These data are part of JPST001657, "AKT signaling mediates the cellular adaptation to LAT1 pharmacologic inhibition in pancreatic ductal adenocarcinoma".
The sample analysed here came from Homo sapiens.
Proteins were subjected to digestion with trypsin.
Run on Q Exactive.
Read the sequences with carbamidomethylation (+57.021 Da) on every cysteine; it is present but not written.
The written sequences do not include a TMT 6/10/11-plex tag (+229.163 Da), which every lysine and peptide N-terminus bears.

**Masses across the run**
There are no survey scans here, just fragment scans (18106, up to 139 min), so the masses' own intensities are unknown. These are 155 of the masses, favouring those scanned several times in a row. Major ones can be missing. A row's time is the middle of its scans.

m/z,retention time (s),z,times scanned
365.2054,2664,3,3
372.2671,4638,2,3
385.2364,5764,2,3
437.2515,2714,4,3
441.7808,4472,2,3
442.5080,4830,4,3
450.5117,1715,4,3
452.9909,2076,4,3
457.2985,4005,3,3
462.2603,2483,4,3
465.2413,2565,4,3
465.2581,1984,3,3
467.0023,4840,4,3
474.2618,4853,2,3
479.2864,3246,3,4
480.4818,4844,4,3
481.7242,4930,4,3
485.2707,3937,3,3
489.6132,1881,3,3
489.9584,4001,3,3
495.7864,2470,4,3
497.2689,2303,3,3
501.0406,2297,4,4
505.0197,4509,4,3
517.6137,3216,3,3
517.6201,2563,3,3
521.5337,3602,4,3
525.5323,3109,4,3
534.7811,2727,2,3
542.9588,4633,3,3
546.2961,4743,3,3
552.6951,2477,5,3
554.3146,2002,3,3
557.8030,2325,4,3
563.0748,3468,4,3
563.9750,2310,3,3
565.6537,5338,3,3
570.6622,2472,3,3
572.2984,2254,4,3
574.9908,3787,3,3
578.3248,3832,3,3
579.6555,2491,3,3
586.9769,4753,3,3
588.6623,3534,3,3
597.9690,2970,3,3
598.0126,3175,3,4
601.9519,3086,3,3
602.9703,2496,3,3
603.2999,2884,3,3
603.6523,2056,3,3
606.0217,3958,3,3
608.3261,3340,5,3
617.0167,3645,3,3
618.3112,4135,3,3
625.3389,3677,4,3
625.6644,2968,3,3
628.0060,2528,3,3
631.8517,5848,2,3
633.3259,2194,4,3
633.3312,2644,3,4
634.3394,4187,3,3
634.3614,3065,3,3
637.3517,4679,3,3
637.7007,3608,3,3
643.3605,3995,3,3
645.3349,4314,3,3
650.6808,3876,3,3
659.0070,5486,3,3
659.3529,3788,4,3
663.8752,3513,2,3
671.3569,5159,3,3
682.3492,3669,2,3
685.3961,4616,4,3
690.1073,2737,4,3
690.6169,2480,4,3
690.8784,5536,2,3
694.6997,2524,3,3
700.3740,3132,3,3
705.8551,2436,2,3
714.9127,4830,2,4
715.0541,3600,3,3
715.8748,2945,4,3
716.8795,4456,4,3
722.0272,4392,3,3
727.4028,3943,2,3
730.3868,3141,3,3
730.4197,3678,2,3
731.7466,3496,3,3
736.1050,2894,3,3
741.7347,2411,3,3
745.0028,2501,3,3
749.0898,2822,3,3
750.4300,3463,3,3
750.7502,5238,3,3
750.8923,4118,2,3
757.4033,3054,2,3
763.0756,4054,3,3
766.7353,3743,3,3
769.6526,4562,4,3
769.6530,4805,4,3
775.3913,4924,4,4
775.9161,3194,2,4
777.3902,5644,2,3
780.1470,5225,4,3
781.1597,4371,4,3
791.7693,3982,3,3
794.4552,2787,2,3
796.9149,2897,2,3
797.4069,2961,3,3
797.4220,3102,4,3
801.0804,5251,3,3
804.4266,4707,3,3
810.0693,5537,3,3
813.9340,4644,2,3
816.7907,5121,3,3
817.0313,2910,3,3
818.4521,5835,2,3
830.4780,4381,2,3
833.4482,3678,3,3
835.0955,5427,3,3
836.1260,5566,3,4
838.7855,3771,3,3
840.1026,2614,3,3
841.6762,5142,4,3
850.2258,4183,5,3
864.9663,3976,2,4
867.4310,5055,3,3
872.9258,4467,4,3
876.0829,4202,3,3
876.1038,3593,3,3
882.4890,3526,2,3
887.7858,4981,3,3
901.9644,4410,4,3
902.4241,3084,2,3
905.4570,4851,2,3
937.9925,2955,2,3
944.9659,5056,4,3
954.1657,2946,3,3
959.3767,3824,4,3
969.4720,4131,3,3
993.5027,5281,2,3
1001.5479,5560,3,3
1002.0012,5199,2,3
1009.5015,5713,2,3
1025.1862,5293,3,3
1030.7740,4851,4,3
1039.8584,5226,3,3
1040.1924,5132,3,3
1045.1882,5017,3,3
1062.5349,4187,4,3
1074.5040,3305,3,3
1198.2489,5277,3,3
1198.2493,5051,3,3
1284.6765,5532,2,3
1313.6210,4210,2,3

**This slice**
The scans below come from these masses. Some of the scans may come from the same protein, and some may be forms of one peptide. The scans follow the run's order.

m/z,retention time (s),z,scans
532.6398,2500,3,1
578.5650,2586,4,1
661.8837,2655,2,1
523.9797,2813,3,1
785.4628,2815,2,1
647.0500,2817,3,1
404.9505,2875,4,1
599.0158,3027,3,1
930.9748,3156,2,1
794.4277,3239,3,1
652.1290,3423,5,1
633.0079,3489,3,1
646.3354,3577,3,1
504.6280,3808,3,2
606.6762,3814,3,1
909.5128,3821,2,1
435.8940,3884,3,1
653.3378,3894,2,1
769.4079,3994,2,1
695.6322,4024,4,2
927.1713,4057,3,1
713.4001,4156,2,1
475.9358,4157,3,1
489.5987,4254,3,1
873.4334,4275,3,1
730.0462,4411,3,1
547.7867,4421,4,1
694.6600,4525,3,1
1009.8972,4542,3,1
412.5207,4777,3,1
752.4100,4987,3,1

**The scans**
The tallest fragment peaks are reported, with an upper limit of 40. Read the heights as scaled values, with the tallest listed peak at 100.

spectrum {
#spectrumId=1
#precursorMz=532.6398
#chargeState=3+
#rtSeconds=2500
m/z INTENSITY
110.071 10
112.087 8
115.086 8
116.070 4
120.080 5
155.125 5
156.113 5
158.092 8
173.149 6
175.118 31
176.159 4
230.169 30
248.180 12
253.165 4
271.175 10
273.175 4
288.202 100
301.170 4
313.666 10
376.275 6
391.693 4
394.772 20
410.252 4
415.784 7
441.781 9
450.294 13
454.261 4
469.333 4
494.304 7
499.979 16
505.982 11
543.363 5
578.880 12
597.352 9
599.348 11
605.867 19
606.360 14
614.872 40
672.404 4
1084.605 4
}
Proposed peptide: KSRS[Phospho]PVDLR (98%)
Assignments: 112.087 -> imm(R-NH3) | 158.092 -> y1-NH3 | 175.118 -> y1 | 230.169 -> whole tag | 271.175 -> y2-NH3 | 288.202 -> y2 | 415.784 -> b3²⁺ | 450.294 -> b4-H3PO4²⁺ | 499.979 -> prec-H3PO4³⁺ | 599.348 -> y5 | 605.867 -> b7-H3PO4²⁺

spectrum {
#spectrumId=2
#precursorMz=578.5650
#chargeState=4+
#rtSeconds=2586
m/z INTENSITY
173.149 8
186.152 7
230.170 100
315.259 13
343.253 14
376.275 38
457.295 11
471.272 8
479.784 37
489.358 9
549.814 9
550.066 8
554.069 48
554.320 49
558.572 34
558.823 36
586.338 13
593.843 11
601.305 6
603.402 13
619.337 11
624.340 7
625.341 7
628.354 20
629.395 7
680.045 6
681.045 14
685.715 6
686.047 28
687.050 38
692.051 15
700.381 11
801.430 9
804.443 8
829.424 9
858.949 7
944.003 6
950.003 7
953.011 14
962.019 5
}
Proposed peptide: INENEKS[Phospho]PSQNRK (99%)
Assignments: 230.170 -> whole tag | 315.259 -> a1 | 343.253 -> b1 | 376.275 -> y1 | 457.295 -> b2 | 471.272 -> y6-NH3²⁺ | 479.784 -> y6²⁺ | 554.069 -> prec-H3PO4⁴⁺ | 554.320 -> prec-H3PO4⁴⁺ isotope | 586.338 -> b3 | 593.843 -> b6²⁺ | 628.354 -> b7-H3PO4²⁺ | 629.395 -> y3-NH3 | 700.381 -> b4 | 801.430 -> a5 | 829.424 -> b5

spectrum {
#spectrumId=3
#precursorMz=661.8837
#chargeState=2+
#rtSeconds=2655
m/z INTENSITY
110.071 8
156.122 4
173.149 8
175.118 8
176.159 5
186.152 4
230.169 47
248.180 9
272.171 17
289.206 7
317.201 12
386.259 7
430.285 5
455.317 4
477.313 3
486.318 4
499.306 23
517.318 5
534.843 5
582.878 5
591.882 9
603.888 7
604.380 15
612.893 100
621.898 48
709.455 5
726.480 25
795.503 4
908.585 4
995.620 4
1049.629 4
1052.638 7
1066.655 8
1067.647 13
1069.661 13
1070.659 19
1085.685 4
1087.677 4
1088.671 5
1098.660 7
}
Proposed peptide: SLS[Phospho]PKPR (99%)
Assignments: 175.118 -> y1 | 230.169 -> whole tag | 272.171 -> y2 | 289.206 -> a1 | 317.201 -> b1 | 430.285 -> b2 | 455.317 -> int PK | 477.313 -> b5-H3PO4²⁺ | 499.306 -> b3-H3PO4 | 612.893 -> prec-H3PO4²⁺ | 709.455 -> y4-NH3 | 726.480 -> y4 | 795.503 -> y5-H3PO4 | 908.585 -> y6-H3PO4

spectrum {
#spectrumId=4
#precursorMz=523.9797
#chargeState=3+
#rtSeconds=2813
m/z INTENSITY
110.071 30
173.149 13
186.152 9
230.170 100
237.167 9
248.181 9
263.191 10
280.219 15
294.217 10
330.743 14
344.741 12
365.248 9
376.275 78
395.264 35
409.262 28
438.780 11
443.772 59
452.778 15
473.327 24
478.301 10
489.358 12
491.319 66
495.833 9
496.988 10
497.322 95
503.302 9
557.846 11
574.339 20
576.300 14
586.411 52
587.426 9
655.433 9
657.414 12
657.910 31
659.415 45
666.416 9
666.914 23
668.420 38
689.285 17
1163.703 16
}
Proposed peptide: KTES[Phospho]PIK (99%)
Assignments: 230.170 -> whole tag | 294.217 -> b1²⁺ | 344.741 -> b2²⁺ | 376.275 -> y1 | 409.262 -> b3²⁺ | 443.772 -> b4-H3PO4²⁺ | 489.358 -> y2 | 491.319 -> prec-H3PO4³⁺ | 586.411 -> y3 | 587.426 -> b1 | 655.433 -> y4-H3PO4

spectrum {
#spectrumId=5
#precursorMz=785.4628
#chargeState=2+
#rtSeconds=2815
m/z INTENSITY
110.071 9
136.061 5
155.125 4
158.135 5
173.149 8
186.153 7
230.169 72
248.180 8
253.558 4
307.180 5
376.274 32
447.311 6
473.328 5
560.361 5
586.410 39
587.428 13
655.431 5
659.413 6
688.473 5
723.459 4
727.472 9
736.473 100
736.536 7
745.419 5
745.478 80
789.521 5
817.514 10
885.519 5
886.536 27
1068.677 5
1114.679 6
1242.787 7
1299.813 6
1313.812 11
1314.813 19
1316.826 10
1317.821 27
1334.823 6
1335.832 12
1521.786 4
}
The same neutral mass as scan 4, in a different charge state and at about the same time. Recurring here: that scan's b1, y1 and y3.
Proposed peptide: KTES[Phospho]PIK (99%)
Assignments: 230.169 -> whole tag | 376.274 -> y1 | 586.410 -> y3 | 587.428 -> b1 | 655.431 -> y4-H3PO4 | 688.473 -> b2 | 736.473 -> prec-H3PO4²⁺ | 789.521 -> a3 | 817.514 -> b3 | 885.519 -> y6-H3PO4 | 886.536 -> b4-H3PO4

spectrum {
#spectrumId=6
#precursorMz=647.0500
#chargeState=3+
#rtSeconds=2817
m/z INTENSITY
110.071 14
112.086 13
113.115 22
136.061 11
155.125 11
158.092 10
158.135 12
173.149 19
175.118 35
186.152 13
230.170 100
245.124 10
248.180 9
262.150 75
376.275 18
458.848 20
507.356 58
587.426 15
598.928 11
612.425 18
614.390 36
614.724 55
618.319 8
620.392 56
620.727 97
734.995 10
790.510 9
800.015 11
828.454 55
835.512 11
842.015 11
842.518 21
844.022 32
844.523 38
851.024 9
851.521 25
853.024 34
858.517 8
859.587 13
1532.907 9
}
Proposed peptide: KKS[Phospho]PIINESR (99%)
Assignments: 112.086 -> imm(R-NH3) | 158.092 -> y1-NH3 | 175.118 -> y1 | 230.170 -> whole tag | 245.124 -> y2-NH3 | 262.150 -> y2 | 507.356 -> b3-H3PO4²⁺ | 587.426 -> b1 | 612.425 -> b5-H3PO4²⁺ | 614.390 -> prec-H3PO4³⁺ | 614.724 -> prec-H3PO4³⁺ isotope | 618.319 -> y5 | 790.510 -> b8-H3PO4²⁺ | 828.454 -> y7

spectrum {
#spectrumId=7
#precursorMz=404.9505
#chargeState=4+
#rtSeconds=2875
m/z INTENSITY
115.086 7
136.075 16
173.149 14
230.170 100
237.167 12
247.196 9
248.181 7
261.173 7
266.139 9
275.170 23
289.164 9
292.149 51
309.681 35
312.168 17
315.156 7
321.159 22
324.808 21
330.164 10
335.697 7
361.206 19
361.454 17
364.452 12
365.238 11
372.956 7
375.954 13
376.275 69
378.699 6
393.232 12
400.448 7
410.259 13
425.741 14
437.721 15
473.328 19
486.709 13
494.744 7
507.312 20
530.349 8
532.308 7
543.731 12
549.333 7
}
Proposed peptide: not identified

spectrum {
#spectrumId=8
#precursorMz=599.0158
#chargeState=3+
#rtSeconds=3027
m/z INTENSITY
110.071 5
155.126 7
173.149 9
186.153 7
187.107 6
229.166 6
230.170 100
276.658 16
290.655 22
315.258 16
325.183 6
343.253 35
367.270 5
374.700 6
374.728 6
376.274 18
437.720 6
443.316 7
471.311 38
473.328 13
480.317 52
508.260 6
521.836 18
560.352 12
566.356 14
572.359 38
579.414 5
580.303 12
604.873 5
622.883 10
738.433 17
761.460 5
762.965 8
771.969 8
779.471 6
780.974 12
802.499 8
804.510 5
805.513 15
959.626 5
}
Proposed peptide: LQPST[Phospho]PEKK (95%)
Assignments: 230.170 -> whole tag | 315.258 -> a1 | 343.253 -> b1 | 367.270 -> y2²⁺ | 376.274 -> y1 | 443.316 -> a2 | 471.311 -> b2 | 480.317 -> y4²⁺ | 521.836 -> y5-H3PO4²⁺ | 566.356 -> prec-H3PO4³⁺ | 738.433 -> b5-H3PO4 | 959.626 -> y4

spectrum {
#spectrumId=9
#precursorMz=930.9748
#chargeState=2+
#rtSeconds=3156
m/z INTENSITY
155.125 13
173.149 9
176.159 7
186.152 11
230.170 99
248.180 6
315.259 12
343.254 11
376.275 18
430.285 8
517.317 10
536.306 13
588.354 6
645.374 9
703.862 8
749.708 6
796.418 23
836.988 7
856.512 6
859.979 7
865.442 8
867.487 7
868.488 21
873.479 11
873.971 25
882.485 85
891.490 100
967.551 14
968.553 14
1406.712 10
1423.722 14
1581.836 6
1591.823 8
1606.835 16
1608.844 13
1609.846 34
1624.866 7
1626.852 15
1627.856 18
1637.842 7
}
Proposed peptide: LSSAGPRS[Phospho]PYCK (99%)
Assignments: 230.170 -> whole tag | 315.259 -> a1 | 343.254 -> b1 | 376.275 -> y1 | 430.285 -> b2 | 517.317 -> b3 | 536.306 -> y2 | 588.354 -> b4 | 645.374 -> b5 | 796.418 -> y4 | 865.442 -> y5-H3PO4 | 967.551 -> b8-H3PO4 | 968.553 -> b8-H3PO4 isotope

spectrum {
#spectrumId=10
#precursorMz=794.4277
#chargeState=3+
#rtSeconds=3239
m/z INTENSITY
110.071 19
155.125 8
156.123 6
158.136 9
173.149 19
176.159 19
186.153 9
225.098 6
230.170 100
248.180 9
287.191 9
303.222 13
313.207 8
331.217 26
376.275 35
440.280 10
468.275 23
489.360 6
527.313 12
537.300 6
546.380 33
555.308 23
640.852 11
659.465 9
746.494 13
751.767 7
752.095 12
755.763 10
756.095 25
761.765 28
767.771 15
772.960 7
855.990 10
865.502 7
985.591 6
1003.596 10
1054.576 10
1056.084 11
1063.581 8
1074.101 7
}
Proposed peptide: THSPSS[Phospho]KDEQSIGLK (65%); or THSPS[Phospho]SKDEQSIGLK (25%); or THS[Phospho]PSSKDEQSIGLK (5%)
The site of the modification is ambiguous.
Assignments under the best match: 110.071 -> imm(H) | 225.098 -> int HS | 230.170 -> whole tag | 303.222 -> a1 | 331.217 -> b1 | 376.275 -> y1 | 440.280 -> a2 | 468.275 -> b2 | 489.360 -> y2 | 527.313 -> a3 | 537.300 -> b3-H2O | 546.380 -> y3 | 555.308 -> b3 | 640.852 -> b8-H3PO4²⁺ | 659.465 -> y4 | 746.494 -> y5 | 761.765 -> prec-H3PO4³⁺ | 772.960 -> y10-H3PO4²⁺ | 985.591 -> y7-H2O | 1003.596 -> y7

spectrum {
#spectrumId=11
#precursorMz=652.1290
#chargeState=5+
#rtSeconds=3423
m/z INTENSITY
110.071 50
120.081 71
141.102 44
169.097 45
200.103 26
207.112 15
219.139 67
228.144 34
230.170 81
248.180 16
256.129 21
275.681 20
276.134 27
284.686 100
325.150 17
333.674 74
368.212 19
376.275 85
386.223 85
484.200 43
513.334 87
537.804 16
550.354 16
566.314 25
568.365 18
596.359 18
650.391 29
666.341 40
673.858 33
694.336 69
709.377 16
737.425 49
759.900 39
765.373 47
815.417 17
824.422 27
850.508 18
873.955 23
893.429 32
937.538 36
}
Proposed peptide: SS[Phospho]PIAQPASSFQVETASQGHSISHHK (90%); or S[Phospho]SPIAQPASSFQVETASQGHSISHHK (10%)
The site of the modification is ambiguous.
Assignments under the best match: 110.071 -> imm(H) | 120.081 -> imm(F) | 141.102 -> int PA-CO | 169.097 -> int PA | 200.103 -> int AQ | 230.170 -> whole tag | 256.129 -> int PAS | 276.134 -> int FQ | 376.275 -> y1 | 386.223 -> b2-H3PO4 | 484.200 -> b2 | 513.334 -> y2 | 537.804 -> y7²⁺ | 566.314 -> y8²⁺ | 596.359 -> b4-H3PO4 | 650.391 -> y3 | 666.341 -> a4 | 673.858 -> y10²⁺ | 694.336 -> b4 | 709.377 -> y11²⁺ | 737.425 -> y4 | 759.900 -> y12²⁺ | 765.373 -> b5 | 815.417 -> y13-H2O²⁺ | 824.422 -> y13²⁺ | 850.508 -> y5 | 873.955 -> y14²⁺ | 893.429 -> b6 | 937.538 -> y6

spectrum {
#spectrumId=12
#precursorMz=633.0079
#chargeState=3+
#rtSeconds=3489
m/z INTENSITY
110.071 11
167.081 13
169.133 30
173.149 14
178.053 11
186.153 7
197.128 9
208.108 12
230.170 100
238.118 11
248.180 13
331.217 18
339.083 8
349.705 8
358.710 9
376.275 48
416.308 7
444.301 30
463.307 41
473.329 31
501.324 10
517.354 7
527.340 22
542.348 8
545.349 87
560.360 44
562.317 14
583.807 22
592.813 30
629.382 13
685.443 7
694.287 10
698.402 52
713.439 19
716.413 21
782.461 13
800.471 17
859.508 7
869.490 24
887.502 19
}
Proposed peptide: TLTPASSPVSS[Phospho]PSK (95%)
Assignments: 169.133 -> int PV-CO | 197.128 -> int PV | 230.170 -> whole tag | 331.217 -> b1 | 358.710 -> y5-H3PO4²⁺ | 376.275 -> y1 | 416.308 -> a2 | 444.301 -> b2 | 463.307 -> y2 | 517.354 -> a3 | 527.340 -> b3-H2O | 542.348 -> y3-H2O | 545.349 -> b3 | 560.360 -> y3 | 629.382 -> y4-H3PO4 | 685.443 -> a5 | 713.439 -> b5 | 716.413 -> y5-H3PO4 | 782.461 -> b6-H2O | 800.471 -> b6 | 859.508 -> a7 | 869.490 -> b7-H2O | 887.502 -> b7

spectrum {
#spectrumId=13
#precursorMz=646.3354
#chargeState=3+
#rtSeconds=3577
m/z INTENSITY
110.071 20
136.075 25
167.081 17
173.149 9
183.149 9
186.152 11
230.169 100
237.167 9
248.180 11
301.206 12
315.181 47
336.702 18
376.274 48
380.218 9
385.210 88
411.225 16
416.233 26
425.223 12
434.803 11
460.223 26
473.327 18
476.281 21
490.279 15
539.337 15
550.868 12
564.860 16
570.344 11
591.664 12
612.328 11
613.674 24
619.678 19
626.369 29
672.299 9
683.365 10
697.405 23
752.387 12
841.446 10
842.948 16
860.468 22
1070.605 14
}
Proposed peptide: ADGRAS[Phospho]PLYASYK (99%)
Assignments: 136.075 -> imm(Y) | 230.169 -> whole tag | 301.206 -> b1 | 315.181 -> b4²⁺ | 376.274 -> y1 | 385.210 -> b6-H3PO4²⁺ | 416.233 -> b2 | 490.279 -> b8-H3PO4²⁺ | 539.337 -> y2 | 612.328 -> b4-NH3 | 613.674 -> prec-H3PO4³⁺ | 626.369 -> y3 | 683.365 -> b5-NH3 | 697.405 -> y4 | 860.468 -> y5 | 1070.605 -> y7

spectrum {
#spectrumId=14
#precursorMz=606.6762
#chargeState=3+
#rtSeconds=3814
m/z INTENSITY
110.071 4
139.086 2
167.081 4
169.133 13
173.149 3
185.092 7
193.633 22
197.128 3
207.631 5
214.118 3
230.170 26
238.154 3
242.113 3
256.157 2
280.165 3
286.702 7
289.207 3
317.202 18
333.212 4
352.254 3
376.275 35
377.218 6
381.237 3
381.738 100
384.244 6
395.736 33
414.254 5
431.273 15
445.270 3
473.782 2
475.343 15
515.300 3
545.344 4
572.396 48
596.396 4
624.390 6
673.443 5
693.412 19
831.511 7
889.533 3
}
Proposed peptide: SPPLS[Phospho]PVGTTPVK (99%)
Assignments: 230.170 -> whole tag | 286.702 -> y3²⁺ | 289.207 -> a1 | 317.202 -> b1 | 376.275 -> y1 | 414.254 -> b2 | 475.343 -> y2 | 572.396 -> y3 | 596.396 -> a4 | 624.390 -> b4 | 673.443 -> y4 | 693.412 -> b5-H3PO4 | 831.511 -> y6 | 889.533 -> b7-H3PO4

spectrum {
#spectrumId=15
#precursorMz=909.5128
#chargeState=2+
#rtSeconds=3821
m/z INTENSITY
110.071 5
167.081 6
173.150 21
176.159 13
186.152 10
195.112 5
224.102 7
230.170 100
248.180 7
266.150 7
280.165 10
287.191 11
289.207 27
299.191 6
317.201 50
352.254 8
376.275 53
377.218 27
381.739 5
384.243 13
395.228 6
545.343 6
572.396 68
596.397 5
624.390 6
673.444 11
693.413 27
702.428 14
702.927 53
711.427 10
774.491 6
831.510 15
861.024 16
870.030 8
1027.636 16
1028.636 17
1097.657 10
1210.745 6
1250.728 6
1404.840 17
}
Same neutral mass as scan 14, in a different charge state and at about the same time. The peaks in common include that scan's b1, b4, y1, y3, y4 and y6.
Proposed peptide: SPPLS[Phospho]PVGTTPVK (99%)
Assignments: 195.112 -> int PP | 230.170 -> whole tag | 289.207 -> a1 | 317.201 -> b1 | 376.275 -> y1 | 572.396 -> y3 | 596.397 -> a4 | 624.390 -> b4 | 673.444 -> y4 | 693.413 -> b5-H3PO4 | 702.428 -> y12-H3PO4²⁺ | 774.491 -> y5 | 831.510 -> y6 | 1027.636 -> y8 | 1028.636 -> y8 isotope

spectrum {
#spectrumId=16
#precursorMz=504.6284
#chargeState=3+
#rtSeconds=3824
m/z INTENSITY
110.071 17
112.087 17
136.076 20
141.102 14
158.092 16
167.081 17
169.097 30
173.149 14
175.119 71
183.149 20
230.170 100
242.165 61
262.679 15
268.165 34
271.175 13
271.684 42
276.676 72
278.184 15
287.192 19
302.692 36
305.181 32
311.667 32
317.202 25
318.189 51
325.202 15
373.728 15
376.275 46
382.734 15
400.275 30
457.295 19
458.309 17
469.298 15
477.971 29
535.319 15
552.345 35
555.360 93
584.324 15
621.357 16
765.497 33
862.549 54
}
Proposed peptide: PRS[Phospho]PPLPAVIR (99%)
Assignments: 112.087 -> imm(R-NH3) | 141.102 -> int PA-CO | 158.092 -> y1-NH3 | 169.097 -> int PA | 175.119 -> y1 | 230.170 -> whole tag | 242.165 -> b2²⁺ | 268.165 -> int PAV | 271.175 -> y2-NH3 | 276.676 -> b3-H3PO4²⁺ | 278.184 -> y5²⁺ | 325.202 -> b4-H3PO4²⁺ | 373.728 -> b5-H3PO4²⁺ | 458.309 -> y4 | 552.345 -> b3-H3PO4 | 555.360 -> y5 | 584.324 -> y10-H2O²⁺ | 765.497 -> y7 | 862.549 -> y8

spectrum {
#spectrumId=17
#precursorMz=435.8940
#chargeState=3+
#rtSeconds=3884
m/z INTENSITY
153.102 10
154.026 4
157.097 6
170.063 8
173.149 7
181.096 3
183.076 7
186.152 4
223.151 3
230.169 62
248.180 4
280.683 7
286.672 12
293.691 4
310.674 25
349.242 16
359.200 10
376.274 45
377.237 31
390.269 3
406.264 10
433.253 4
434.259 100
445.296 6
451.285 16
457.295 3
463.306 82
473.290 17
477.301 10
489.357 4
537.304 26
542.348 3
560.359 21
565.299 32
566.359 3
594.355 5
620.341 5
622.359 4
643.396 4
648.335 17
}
Proposed peptide: FGMT[Phospho]PSK (99%)
Assignments: 223.151 -> y2-H2O²⁺ | 230.169 -> whole tag | 280.683 -> y3²⁺ | 349.242 -> a1 | 376.274 -> y1 | 377.237 -> b1 | 406.264 -> a2 | 434.259 -> b2 | 445.296 -> y2-H2O | 463.306 -> y2 | 537.304 -> a3 | 542.348 -> y3-H2O | 560.359 -> y3 | 565.299 -> b3 | 643.396 -> y4-H3PO4 | 648.335 -> b4-H3PO4

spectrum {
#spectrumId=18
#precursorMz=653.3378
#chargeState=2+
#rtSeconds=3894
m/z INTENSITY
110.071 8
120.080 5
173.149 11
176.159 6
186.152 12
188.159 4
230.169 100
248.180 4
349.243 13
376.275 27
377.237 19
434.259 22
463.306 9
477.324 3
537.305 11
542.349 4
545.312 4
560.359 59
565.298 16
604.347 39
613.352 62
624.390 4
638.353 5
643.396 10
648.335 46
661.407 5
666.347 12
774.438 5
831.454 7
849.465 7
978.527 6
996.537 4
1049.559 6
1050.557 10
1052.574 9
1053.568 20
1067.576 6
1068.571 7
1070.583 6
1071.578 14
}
The same neutral mass as scan 17, at another charge and at about the same time. Recurring here: that scan's b1, b2, b3, y1, y2 and y3.
Proposed peptide: FGMT[Phospho]PSK (99%)
Assignments: 120.080 -> imm(F) | 230.169 -> whole tag | 349.243 -> a1 | 376.275 -> y1 | 377.237 -> b1 | 434.259 -> b2 | 463.306 -> y2 | 537.305 -> a3 | 542.349 -> y3-H2O | 560.359 -> y3 | 565.298 -> b3 | 604.347 -> prec-H3PO4²⁺ | 643.396 -> y4-H3PO4 | 648.335 -> b4-H3PO4 | 774.438 -> y5-H3PO4 | 831.454 -> y6-H3PO4

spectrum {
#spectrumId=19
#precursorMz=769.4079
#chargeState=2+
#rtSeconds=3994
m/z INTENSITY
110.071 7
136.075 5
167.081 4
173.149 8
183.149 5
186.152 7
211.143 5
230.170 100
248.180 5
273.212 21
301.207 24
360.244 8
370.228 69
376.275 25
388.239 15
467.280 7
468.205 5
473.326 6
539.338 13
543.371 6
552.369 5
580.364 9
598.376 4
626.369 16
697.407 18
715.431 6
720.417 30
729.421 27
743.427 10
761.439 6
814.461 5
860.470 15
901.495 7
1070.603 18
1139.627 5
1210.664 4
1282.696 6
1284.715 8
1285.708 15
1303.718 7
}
Against scan 13, this peptide measures about 399.18 Da lighter. Shared peaks include that scan's b1, y1, y2, y3, y4, y5 and y7.
Proposed peptide: AS[Phospho]PLYASYK (99%)
Assignments: 136.075 -> imm(Y) | 183.149 -> int PL-CO | 211.143 -> int PL | 230.170 -> whole tag | 273.212 -> a1 | 301.207 -> b1 | 370.228 -> b2-H3PO4 | 376.275 -> y1 | 467.280 -> b3-H3PO4 | 468.205 -> b2 | 539.338 -> y2 | 580.364 -> b4-H3PO4 | 626.369 -> y3 | 697.407 -> y4 | 720.417 -> prec-H3PO4²⁺ | 743.427 -> b5-H3PO4 | 814.461 -> b6-H3PO4 | 860.470 -> y5 | 901.495 -> b7-H3PO4 | 1070.603 -> y7 | 1139.627 -> y8-H3PO4

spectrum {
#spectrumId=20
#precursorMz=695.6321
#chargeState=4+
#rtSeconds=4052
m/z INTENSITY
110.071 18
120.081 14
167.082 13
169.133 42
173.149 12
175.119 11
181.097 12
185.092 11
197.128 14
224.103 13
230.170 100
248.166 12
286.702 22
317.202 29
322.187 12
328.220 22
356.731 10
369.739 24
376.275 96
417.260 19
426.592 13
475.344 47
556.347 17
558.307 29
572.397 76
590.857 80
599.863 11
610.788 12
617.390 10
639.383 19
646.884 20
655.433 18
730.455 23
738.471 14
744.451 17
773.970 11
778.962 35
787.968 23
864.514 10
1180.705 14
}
Compared with scan 15, this peptide measures about 961.49 Da heavier. Recurring here: scan 15's b1, y1 and y3.
Proposed peptide: SPSGPVKS[Phospho]PPLSPVGTT[Phospho]PVK (98%)
Assignments: 167.082 -> int PS-H2O | 169.133 -> int PV-CO | 185.092 -> int PS | 197.128 -> int PV | 230.170 -> whole tag | 286.702 -> y3²⁺ | 317.202 -> b1 | 328.220 -> y4-H3PO4²⁺ | 376.275 -> y1 | 475.344 -> y2 | 556.347 -> b7²⁺ | 558.307 -> b4 | 572.397 -> y3 | 590.857 -> b8-H3PO4²⁺ | 639.383 -> b9-H3PO4²⁺ | 655.433 -> y4-H3PO4 | 744.451 -> b11-H3PO4²⁺ | 787.968 -> b12-H3PO4²⁺ | 1180.705 -> b8-H3PO4

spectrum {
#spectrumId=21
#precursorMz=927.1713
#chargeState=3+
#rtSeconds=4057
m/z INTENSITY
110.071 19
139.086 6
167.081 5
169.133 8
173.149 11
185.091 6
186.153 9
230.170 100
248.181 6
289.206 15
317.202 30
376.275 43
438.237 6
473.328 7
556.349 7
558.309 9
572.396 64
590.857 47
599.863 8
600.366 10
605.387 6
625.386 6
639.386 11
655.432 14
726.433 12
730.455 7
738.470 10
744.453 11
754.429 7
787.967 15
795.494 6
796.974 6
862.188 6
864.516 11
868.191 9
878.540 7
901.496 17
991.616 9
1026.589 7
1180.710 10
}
Same neutral mass as scan 20, at another charge and at about the same time. Recurring here: scan 20's b1, b4, b7²⁺, y1 and y3.
Proposed peptide: SPSGPVKS[Phospho]PPLSPVGTT[Phospho]PVK (95%)
Assignments: 167.081 -> int PS-H2O | 185.091 -> int PS | 230.170 -> whole tag | 289.206 -> a1 | 317.202 -> b1 | 376.275 -> y1 | 438.237 -> int PSGPV | 556.349 -> b7²⁺ | 558.309 -> b4 | 572.396 -> y3 | 590.857 -> b8-H3PO4²⁺ | 639.386 -> b9-H3PO4²⁺ | 655.432 -> y4-H3PO4 | 726.433 -> a6 | 744.453 -> b11-H3PO4²⁺ | 754.429 -> b6 | 787.967 -> b12-H3PO4²⁺ | 795.494 -> int PSGPVK | 1180.710 -> b8-H3PO4

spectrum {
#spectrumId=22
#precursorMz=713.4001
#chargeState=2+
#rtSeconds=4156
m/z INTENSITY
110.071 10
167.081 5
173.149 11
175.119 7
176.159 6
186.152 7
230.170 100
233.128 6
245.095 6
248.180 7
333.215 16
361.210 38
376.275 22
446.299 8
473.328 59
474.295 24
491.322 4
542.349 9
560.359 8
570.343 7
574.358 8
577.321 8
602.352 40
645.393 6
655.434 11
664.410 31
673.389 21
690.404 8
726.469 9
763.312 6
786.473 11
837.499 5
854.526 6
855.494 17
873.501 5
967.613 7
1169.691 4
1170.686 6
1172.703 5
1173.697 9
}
Proposed peptide: MLQAIS[Phospho]PK (75%); or MLQALS[Phospho]PK (20%)
These differ only by I and L, which have the same mass.
Assignments under the best match: 230.170 -> whole tag | 333.215 -> a1 | 361.210 -> b1 | 376.275 -> y1 | 446.299 -> a2 | 473.328 -> y2 | 474.295 -> b2 | 542.349 -> y3-H3PO4 | 574.358 -> a3 | 602.352 -> b3 | 645.393 -> a4 | 655.434 -> y4-H3PO4 | 664.410 -> prec-H3PO4²⁺ | 673.389 -> b4 | 726.469 -> y5-H3PO4 | 786.473 -> b5 | 854.526 -> y6-H3PO4 | 855.494 -> b6-H3PO4 | 967.613 -> y7-H3PO4

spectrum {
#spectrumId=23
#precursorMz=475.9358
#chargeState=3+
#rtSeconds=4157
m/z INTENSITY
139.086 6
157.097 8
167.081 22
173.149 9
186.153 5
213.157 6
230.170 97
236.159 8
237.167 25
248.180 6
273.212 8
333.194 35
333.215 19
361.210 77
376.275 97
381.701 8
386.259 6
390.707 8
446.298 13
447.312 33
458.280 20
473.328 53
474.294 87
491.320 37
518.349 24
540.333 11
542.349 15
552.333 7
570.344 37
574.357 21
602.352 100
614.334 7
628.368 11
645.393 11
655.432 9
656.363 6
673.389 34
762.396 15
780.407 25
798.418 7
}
Proposed peptide: MLQAIS[Phospho]PK (75%); or MLQALS[Phospho]PK (20%)
These differ only by I and L, which have the same mass.
Assignments under the best match: 230.170 -> whole tag | 237.167 -> y2²⁺ | 333.215 -> a1 | 361.210 -> b1 | 376.275 -> y1 | 446.298 -> a2 | 473.328 -> y2 | 474.294 -> b2 | 542.349 -> y3-H3PO4 | 574.357 -> a3 | 602.352 -> b3 | 645.393 -> a4 | 655.432 -> y4-H3PO4 | 656.363 -> b4-NH3 | 673.389 -> b4

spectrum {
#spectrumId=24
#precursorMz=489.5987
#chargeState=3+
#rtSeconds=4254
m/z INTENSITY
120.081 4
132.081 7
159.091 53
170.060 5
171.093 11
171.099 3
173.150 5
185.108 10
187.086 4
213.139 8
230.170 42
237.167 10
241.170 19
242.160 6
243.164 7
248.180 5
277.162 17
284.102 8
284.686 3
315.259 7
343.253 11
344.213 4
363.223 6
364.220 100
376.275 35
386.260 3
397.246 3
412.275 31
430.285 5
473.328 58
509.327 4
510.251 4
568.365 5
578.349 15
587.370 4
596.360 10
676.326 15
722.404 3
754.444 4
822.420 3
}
Proposed peptide: LS[Phospho]PSWNPK (98%)
Assignments: 159.091 -> imm(W) | 230.170 -> whole tag | 237.167 -> y2²⁺ | 315.259 -> a1 | 343.253 -> b1 | 376.275 -> y1 | 412.275 -> b2-H3PO4 | 473.328 -> y2 | 509.327 -> b3-H3PO4 | 510.251 -> b2 | 587.370 -> y3 | 596.360 -> b4-H3PO4 | 676.326 -> b4-H2O

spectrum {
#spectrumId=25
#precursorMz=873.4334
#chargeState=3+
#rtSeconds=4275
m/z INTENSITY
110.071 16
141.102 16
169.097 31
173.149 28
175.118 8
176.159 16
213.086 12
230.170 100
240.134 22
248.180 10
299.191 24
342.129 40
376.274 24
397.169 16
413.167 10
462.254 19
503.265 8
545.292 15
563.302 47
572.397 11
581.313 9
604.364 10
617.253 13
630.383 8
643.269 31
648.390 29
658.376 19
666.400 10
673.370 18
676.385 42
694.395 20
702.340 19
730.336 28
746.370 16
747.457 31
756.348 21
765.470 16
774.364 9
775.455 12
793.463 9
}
Proposed peptide: none found

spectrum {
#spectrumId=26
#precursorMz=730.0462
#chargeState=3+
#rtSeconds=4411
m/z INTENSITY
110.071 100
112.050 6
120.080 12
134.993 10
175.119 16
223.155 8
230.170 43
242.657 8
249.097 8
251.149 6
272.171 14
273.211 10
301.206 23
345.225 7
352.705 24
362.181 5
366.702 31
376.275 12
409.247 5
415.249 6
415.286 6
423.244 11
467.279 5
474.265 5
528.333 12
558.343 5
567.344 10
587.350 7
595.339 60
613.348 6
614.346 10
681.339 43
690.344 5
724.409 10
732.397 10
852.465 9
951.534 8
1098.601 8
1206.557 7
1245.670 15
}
Proposed peptide: APS[Phospho]QHIFFVQHIEAVR (99%)
Assignments: 110.071 -> imm(H) | 120.080 -> imm(F) | 175.119 -> y1 | 223.155 -> int HI-CO | 230.170 -> whole tag | 251.149 -> int HI | 273.211 -> a1 | 301.206 -> b1 | 345.225 -> y3 | 366.702 -> b5-H3PO4²⁺ | 423.244 -> b6-H3PO4²⁺ | 467.279 -> b3-H3PO4 | 474.265 -> y4 | 587.350 -> y5 | 595.339 -> b4-H3PO4 | 724.409 -> y6 | 732.397 -> b5-H3PO4 | 852.465 -> y7 | 951.534 -> y8 | 1098.601 -> y9 | 1245.670 -> y10

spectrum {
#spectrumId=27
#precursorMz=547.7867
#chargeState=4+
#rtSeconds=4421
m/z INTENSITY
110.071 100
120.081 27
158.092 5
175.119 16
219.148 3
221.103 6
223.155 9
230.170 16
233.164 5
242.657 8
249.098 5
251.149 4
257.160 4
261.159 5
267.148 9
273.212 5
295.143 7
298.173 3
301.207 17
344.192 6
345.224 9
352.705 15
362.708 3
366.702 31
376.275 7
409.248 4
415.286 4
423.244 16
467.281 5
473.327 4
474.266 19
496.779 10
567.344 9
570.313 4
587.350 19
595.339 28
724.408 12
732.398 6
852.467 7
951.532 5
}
Same neutral mass as scan 26, in a different charge state and at about the same time. The peaks in common include scan 26's b1, y1, y3, y4, y5, y6, y7 and y8.
Proposed peptide: APS[Phospho]QHIFFVQHIEAVR (99%)
Assignments: 110.071 -> imm(H) | 120.081 -> imm(F) | 158.092 -> y1-NH3 | 175.119 -> y1 | 223.155 -> int HI-CO | 230.170 -> whole tag | 233.164 -> int IF-CO | 251.149 -> int HI | 257.160 -> y2-NH3 | 261.159 -> int IF | 267.148 -> int FF-CO | 273.212 -> a1 | 295.143 -> int FF | 301.207 -> b1 | 345.224 -> y3 | 362.708 -> y6²⁺ | 366.702 -> b5-H3PO4²⁺ | 423.244 -> b6-H3PO4²⁺ | 467.281 -> b3-H3PO4 | 474.266 -> y4 | 496.779 -> b7-H3PO4²⁺ | 570.313 -> b8-H3PO4²⁺ | 587.350 -> y5 | 595.339 -> b4-H3PO4 | 724.408 -> y6 | 732.398 -> b5-H3PO4 | 852.467 -> y7 | 951.532 -> y8

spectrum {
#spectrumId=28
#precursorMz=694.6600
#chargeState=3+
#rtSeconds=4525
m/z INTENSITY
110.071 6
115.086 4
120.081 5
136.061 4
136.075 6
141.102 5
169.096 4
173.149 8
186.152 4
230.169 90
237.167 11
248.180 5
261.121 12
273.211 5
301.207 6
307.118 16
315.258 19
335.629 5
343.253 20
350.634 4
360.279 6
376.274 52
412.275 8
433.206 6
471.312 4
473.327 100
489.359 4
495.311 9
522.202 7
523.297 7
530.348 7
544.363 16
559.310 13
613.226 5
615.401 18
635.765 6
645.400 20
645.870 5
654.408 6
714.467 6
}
Proposed peptide: no reliable match

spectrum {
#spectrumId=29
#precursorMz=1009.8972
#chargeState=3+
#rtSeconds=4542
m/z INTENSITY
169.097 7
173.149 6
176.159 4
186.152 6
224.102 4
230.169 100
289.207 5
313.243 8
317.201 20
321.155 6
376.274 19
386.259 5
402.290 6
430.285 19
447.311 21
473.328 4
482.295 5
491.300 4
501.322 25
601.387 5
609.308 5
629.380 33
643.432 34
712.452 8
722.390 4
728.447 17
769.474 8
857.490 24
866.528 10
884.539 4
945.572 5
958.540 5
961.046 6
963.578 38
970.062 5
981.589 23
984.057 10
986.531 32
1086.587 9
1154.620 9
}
Proposed peptide: SLAQVEEPAIENVKPPGS[Phospho]PVAK (99%)
Assignments: 169.097 -> int PA | 230.169 -> whole tag | 289.207 -> a1 | 317.201 -> b1 | 376.274 -> y1 | 402.290 -> a2 | 430.285 -> b2 | 447.311 -> y2 | 473.328 -> a3 | 482.295 -> y8-H3PO4²⁺ | 501.322 -> b3 | 601.387 -> a4 | 629.380 -> b4 | 643.432 -> y4 | 712.452 -> y5-H3PO4 | 728.447 -> b5 | 769.474 -> y6-H3PO4 | 857.490 -> b6 | 866.528 -> y7-H3PO4 | 958.540 -> a7 | 963.578 -> y8-H3PO4 | 984.057 -> b14²⁺ | 986.531 -> b7 | 1154.620 -> b9

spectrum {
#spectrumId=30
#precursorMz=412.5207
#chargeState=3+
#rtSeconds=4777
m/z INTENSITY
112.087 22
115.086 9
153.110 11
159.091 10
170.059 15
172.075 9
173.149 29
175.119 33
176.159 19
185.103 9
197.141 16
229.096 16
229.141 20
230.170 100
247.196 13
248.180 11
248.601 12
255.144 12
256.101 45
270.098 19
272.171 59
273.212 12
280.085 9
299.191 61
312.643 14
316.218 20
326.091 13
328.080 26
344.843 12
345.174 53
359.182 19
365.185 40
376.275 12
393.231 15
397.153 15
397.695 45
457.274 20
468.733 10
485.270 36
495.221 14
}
Proposed peptide: unassigned

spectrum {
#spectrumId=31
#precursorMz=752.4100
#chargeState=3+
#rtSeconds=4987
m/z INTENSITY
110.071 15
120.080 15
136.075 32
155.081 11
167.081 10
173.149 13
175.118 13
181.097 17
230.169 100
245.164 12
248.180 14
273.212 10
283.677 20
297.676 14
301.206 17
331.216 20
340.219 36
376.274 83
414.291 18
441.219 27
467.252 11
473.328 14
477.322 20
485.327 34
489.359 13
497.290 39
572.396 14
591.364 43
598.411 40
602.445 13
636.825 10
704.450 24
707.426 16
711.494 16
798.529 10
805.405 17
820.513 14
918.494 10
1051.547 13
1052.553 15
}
Proposed peptide: ALAILSQPT[Phospho]PSLVVDHER (70%)
Assignments: 110.071 -> imm(H) | 175.118 -> y1 | 230.169 -> whole tag | 273.212 -> a1 | 301.206 -> b1 | 414.291 -> b2 | 441.219 -> y3 | 485.327 -> b3 | 598.411 -> b4 | 711.494 -> b5 | 798.529 -> b6 | 1051.547 -> y9 | 1052.553 -> y9 isotope

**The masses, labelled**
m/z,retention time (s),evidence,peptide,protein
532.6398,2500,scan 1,KSRS[Phospho]PVDLR,PRP4K
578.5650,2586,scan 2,INENEKS[Phospho]PSQNRK,FZR1
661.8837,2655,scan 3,SLS[Phospho]PKPR,PRP4K
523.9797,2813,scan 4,KTES[Phospho]PIK,MORC2
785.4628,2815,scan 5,KTES[Phospho]PIK,MORC2
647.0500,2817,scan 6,KKS[Phospho]PIINESR,PRP4K
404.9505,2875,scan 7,unknown,-
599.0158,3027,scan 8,LQPST[Phospho]PEKK,FZR1
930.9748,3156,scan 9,LSSAGPRS[Phospho]PYCK,ATAD2
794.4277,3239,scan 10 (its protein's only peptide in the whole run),THSPSS[Phospho]KDEQSIGLK (site uncertain),PTPRF (rests on one peptide)
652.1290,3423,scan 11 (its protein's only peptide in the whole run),SS[Phospho]PIAQPASSFQVETASQGHSISHHK (site uncertain),XRN1 (rests on one peptide)
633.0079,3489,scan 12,TLTPASSPVSS[Phospho]PSK,FZR1
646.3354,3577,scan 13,ADGRAS[Phospho]PLYASYK,BEGAIN
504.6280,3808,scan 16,PRS[Phospho]PPLPAVIR,MORC2
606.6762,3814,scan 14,SPPLS[Phospho]PVGTTPVK,C2orf49
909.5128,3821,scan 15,SPPLS[Phospho]PVGTTPVK,C2orf49
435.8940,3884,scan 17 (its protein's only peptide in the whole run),FGMT[Phospho]PSK,VCP (rests on one peptide)
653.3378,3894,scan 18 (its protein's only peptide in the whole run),FGMT[Phospho]PSK,VCP (rests on one peptide)
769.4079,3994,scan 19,AS[Phospho]PLYASYK,BEGAIN
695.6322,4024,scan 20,SPSGPVKS[Phospho]PPLSPVGTT[Phospho]PVK,C2orf49
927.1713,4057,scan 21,SPSGPVKS[Phospho]PPLSPVGTT[Phospho]PVK,C2orf49
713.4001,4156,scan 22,MLQAIS[Phospho]PK (I or L uncertain),PCYT1A (or a close relative)
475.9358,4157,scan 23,MLQAIS[Phospho]PK (I or L uncertain),PCYT1A (or a close relative)
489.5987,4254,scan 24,LS[Phospho]PSWNPK,ATG2B
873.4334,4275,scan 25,unknown,-
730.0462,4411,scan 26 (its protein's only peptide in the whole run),APS[Phospho]QHIFFVQHIEAVR,PLCD3 (rests on one peptide)
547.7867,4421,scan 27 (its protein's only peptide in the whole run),APS[Phospho]QHIFFVQHIEAVR,PLCD3 (rests on one peptide)
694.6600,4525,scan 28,unknown,-
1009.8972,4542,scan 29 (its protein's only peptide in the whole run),SLAQVEEPAIENVKPPGS[Phospho]PVAK,MCM9 (rests on one peptide)
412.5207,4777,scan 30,unknown,-
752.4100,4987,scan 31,ALAILSQPT[Phospho]PSLVVDHER (uncertain),"ATAD2, if the peptide is right"

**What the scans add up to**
- Scans 1, 3 and 6: 3 peptides of Serine/threonine-protein kinase PRP4 homolog (PRP4K, Q13523). These scans cover residues 275-284, 291-299 and 354-360 of its 1007 residues.
- Scans 2, 8 and 12: 3 peptides of Fizzy-related protein homolog (FZR1, Q9UM11). These scans cover residues 30-43, 64-76 and 117-125 of its 496 residues.
- Scans 4, 5 and 16: 2 peptides of ATPase MORC2 (MORC2, Q9Y6X9). These scans cover residues 613-623 and 722-728 of its 1032 residues.
- Scans 13 and 19: 2 peptides of Brain-enriched guanylate kinase-associated protein (BEGAIN, Q9BUH8). These scans cover residues 460-472 of its 593 residues.
- Scans 14, 15, 20 and 21: 2 peptides of Ashwin (C2orf49, Q9BVC5). These scans cover residues 182-201 of its 232 residues.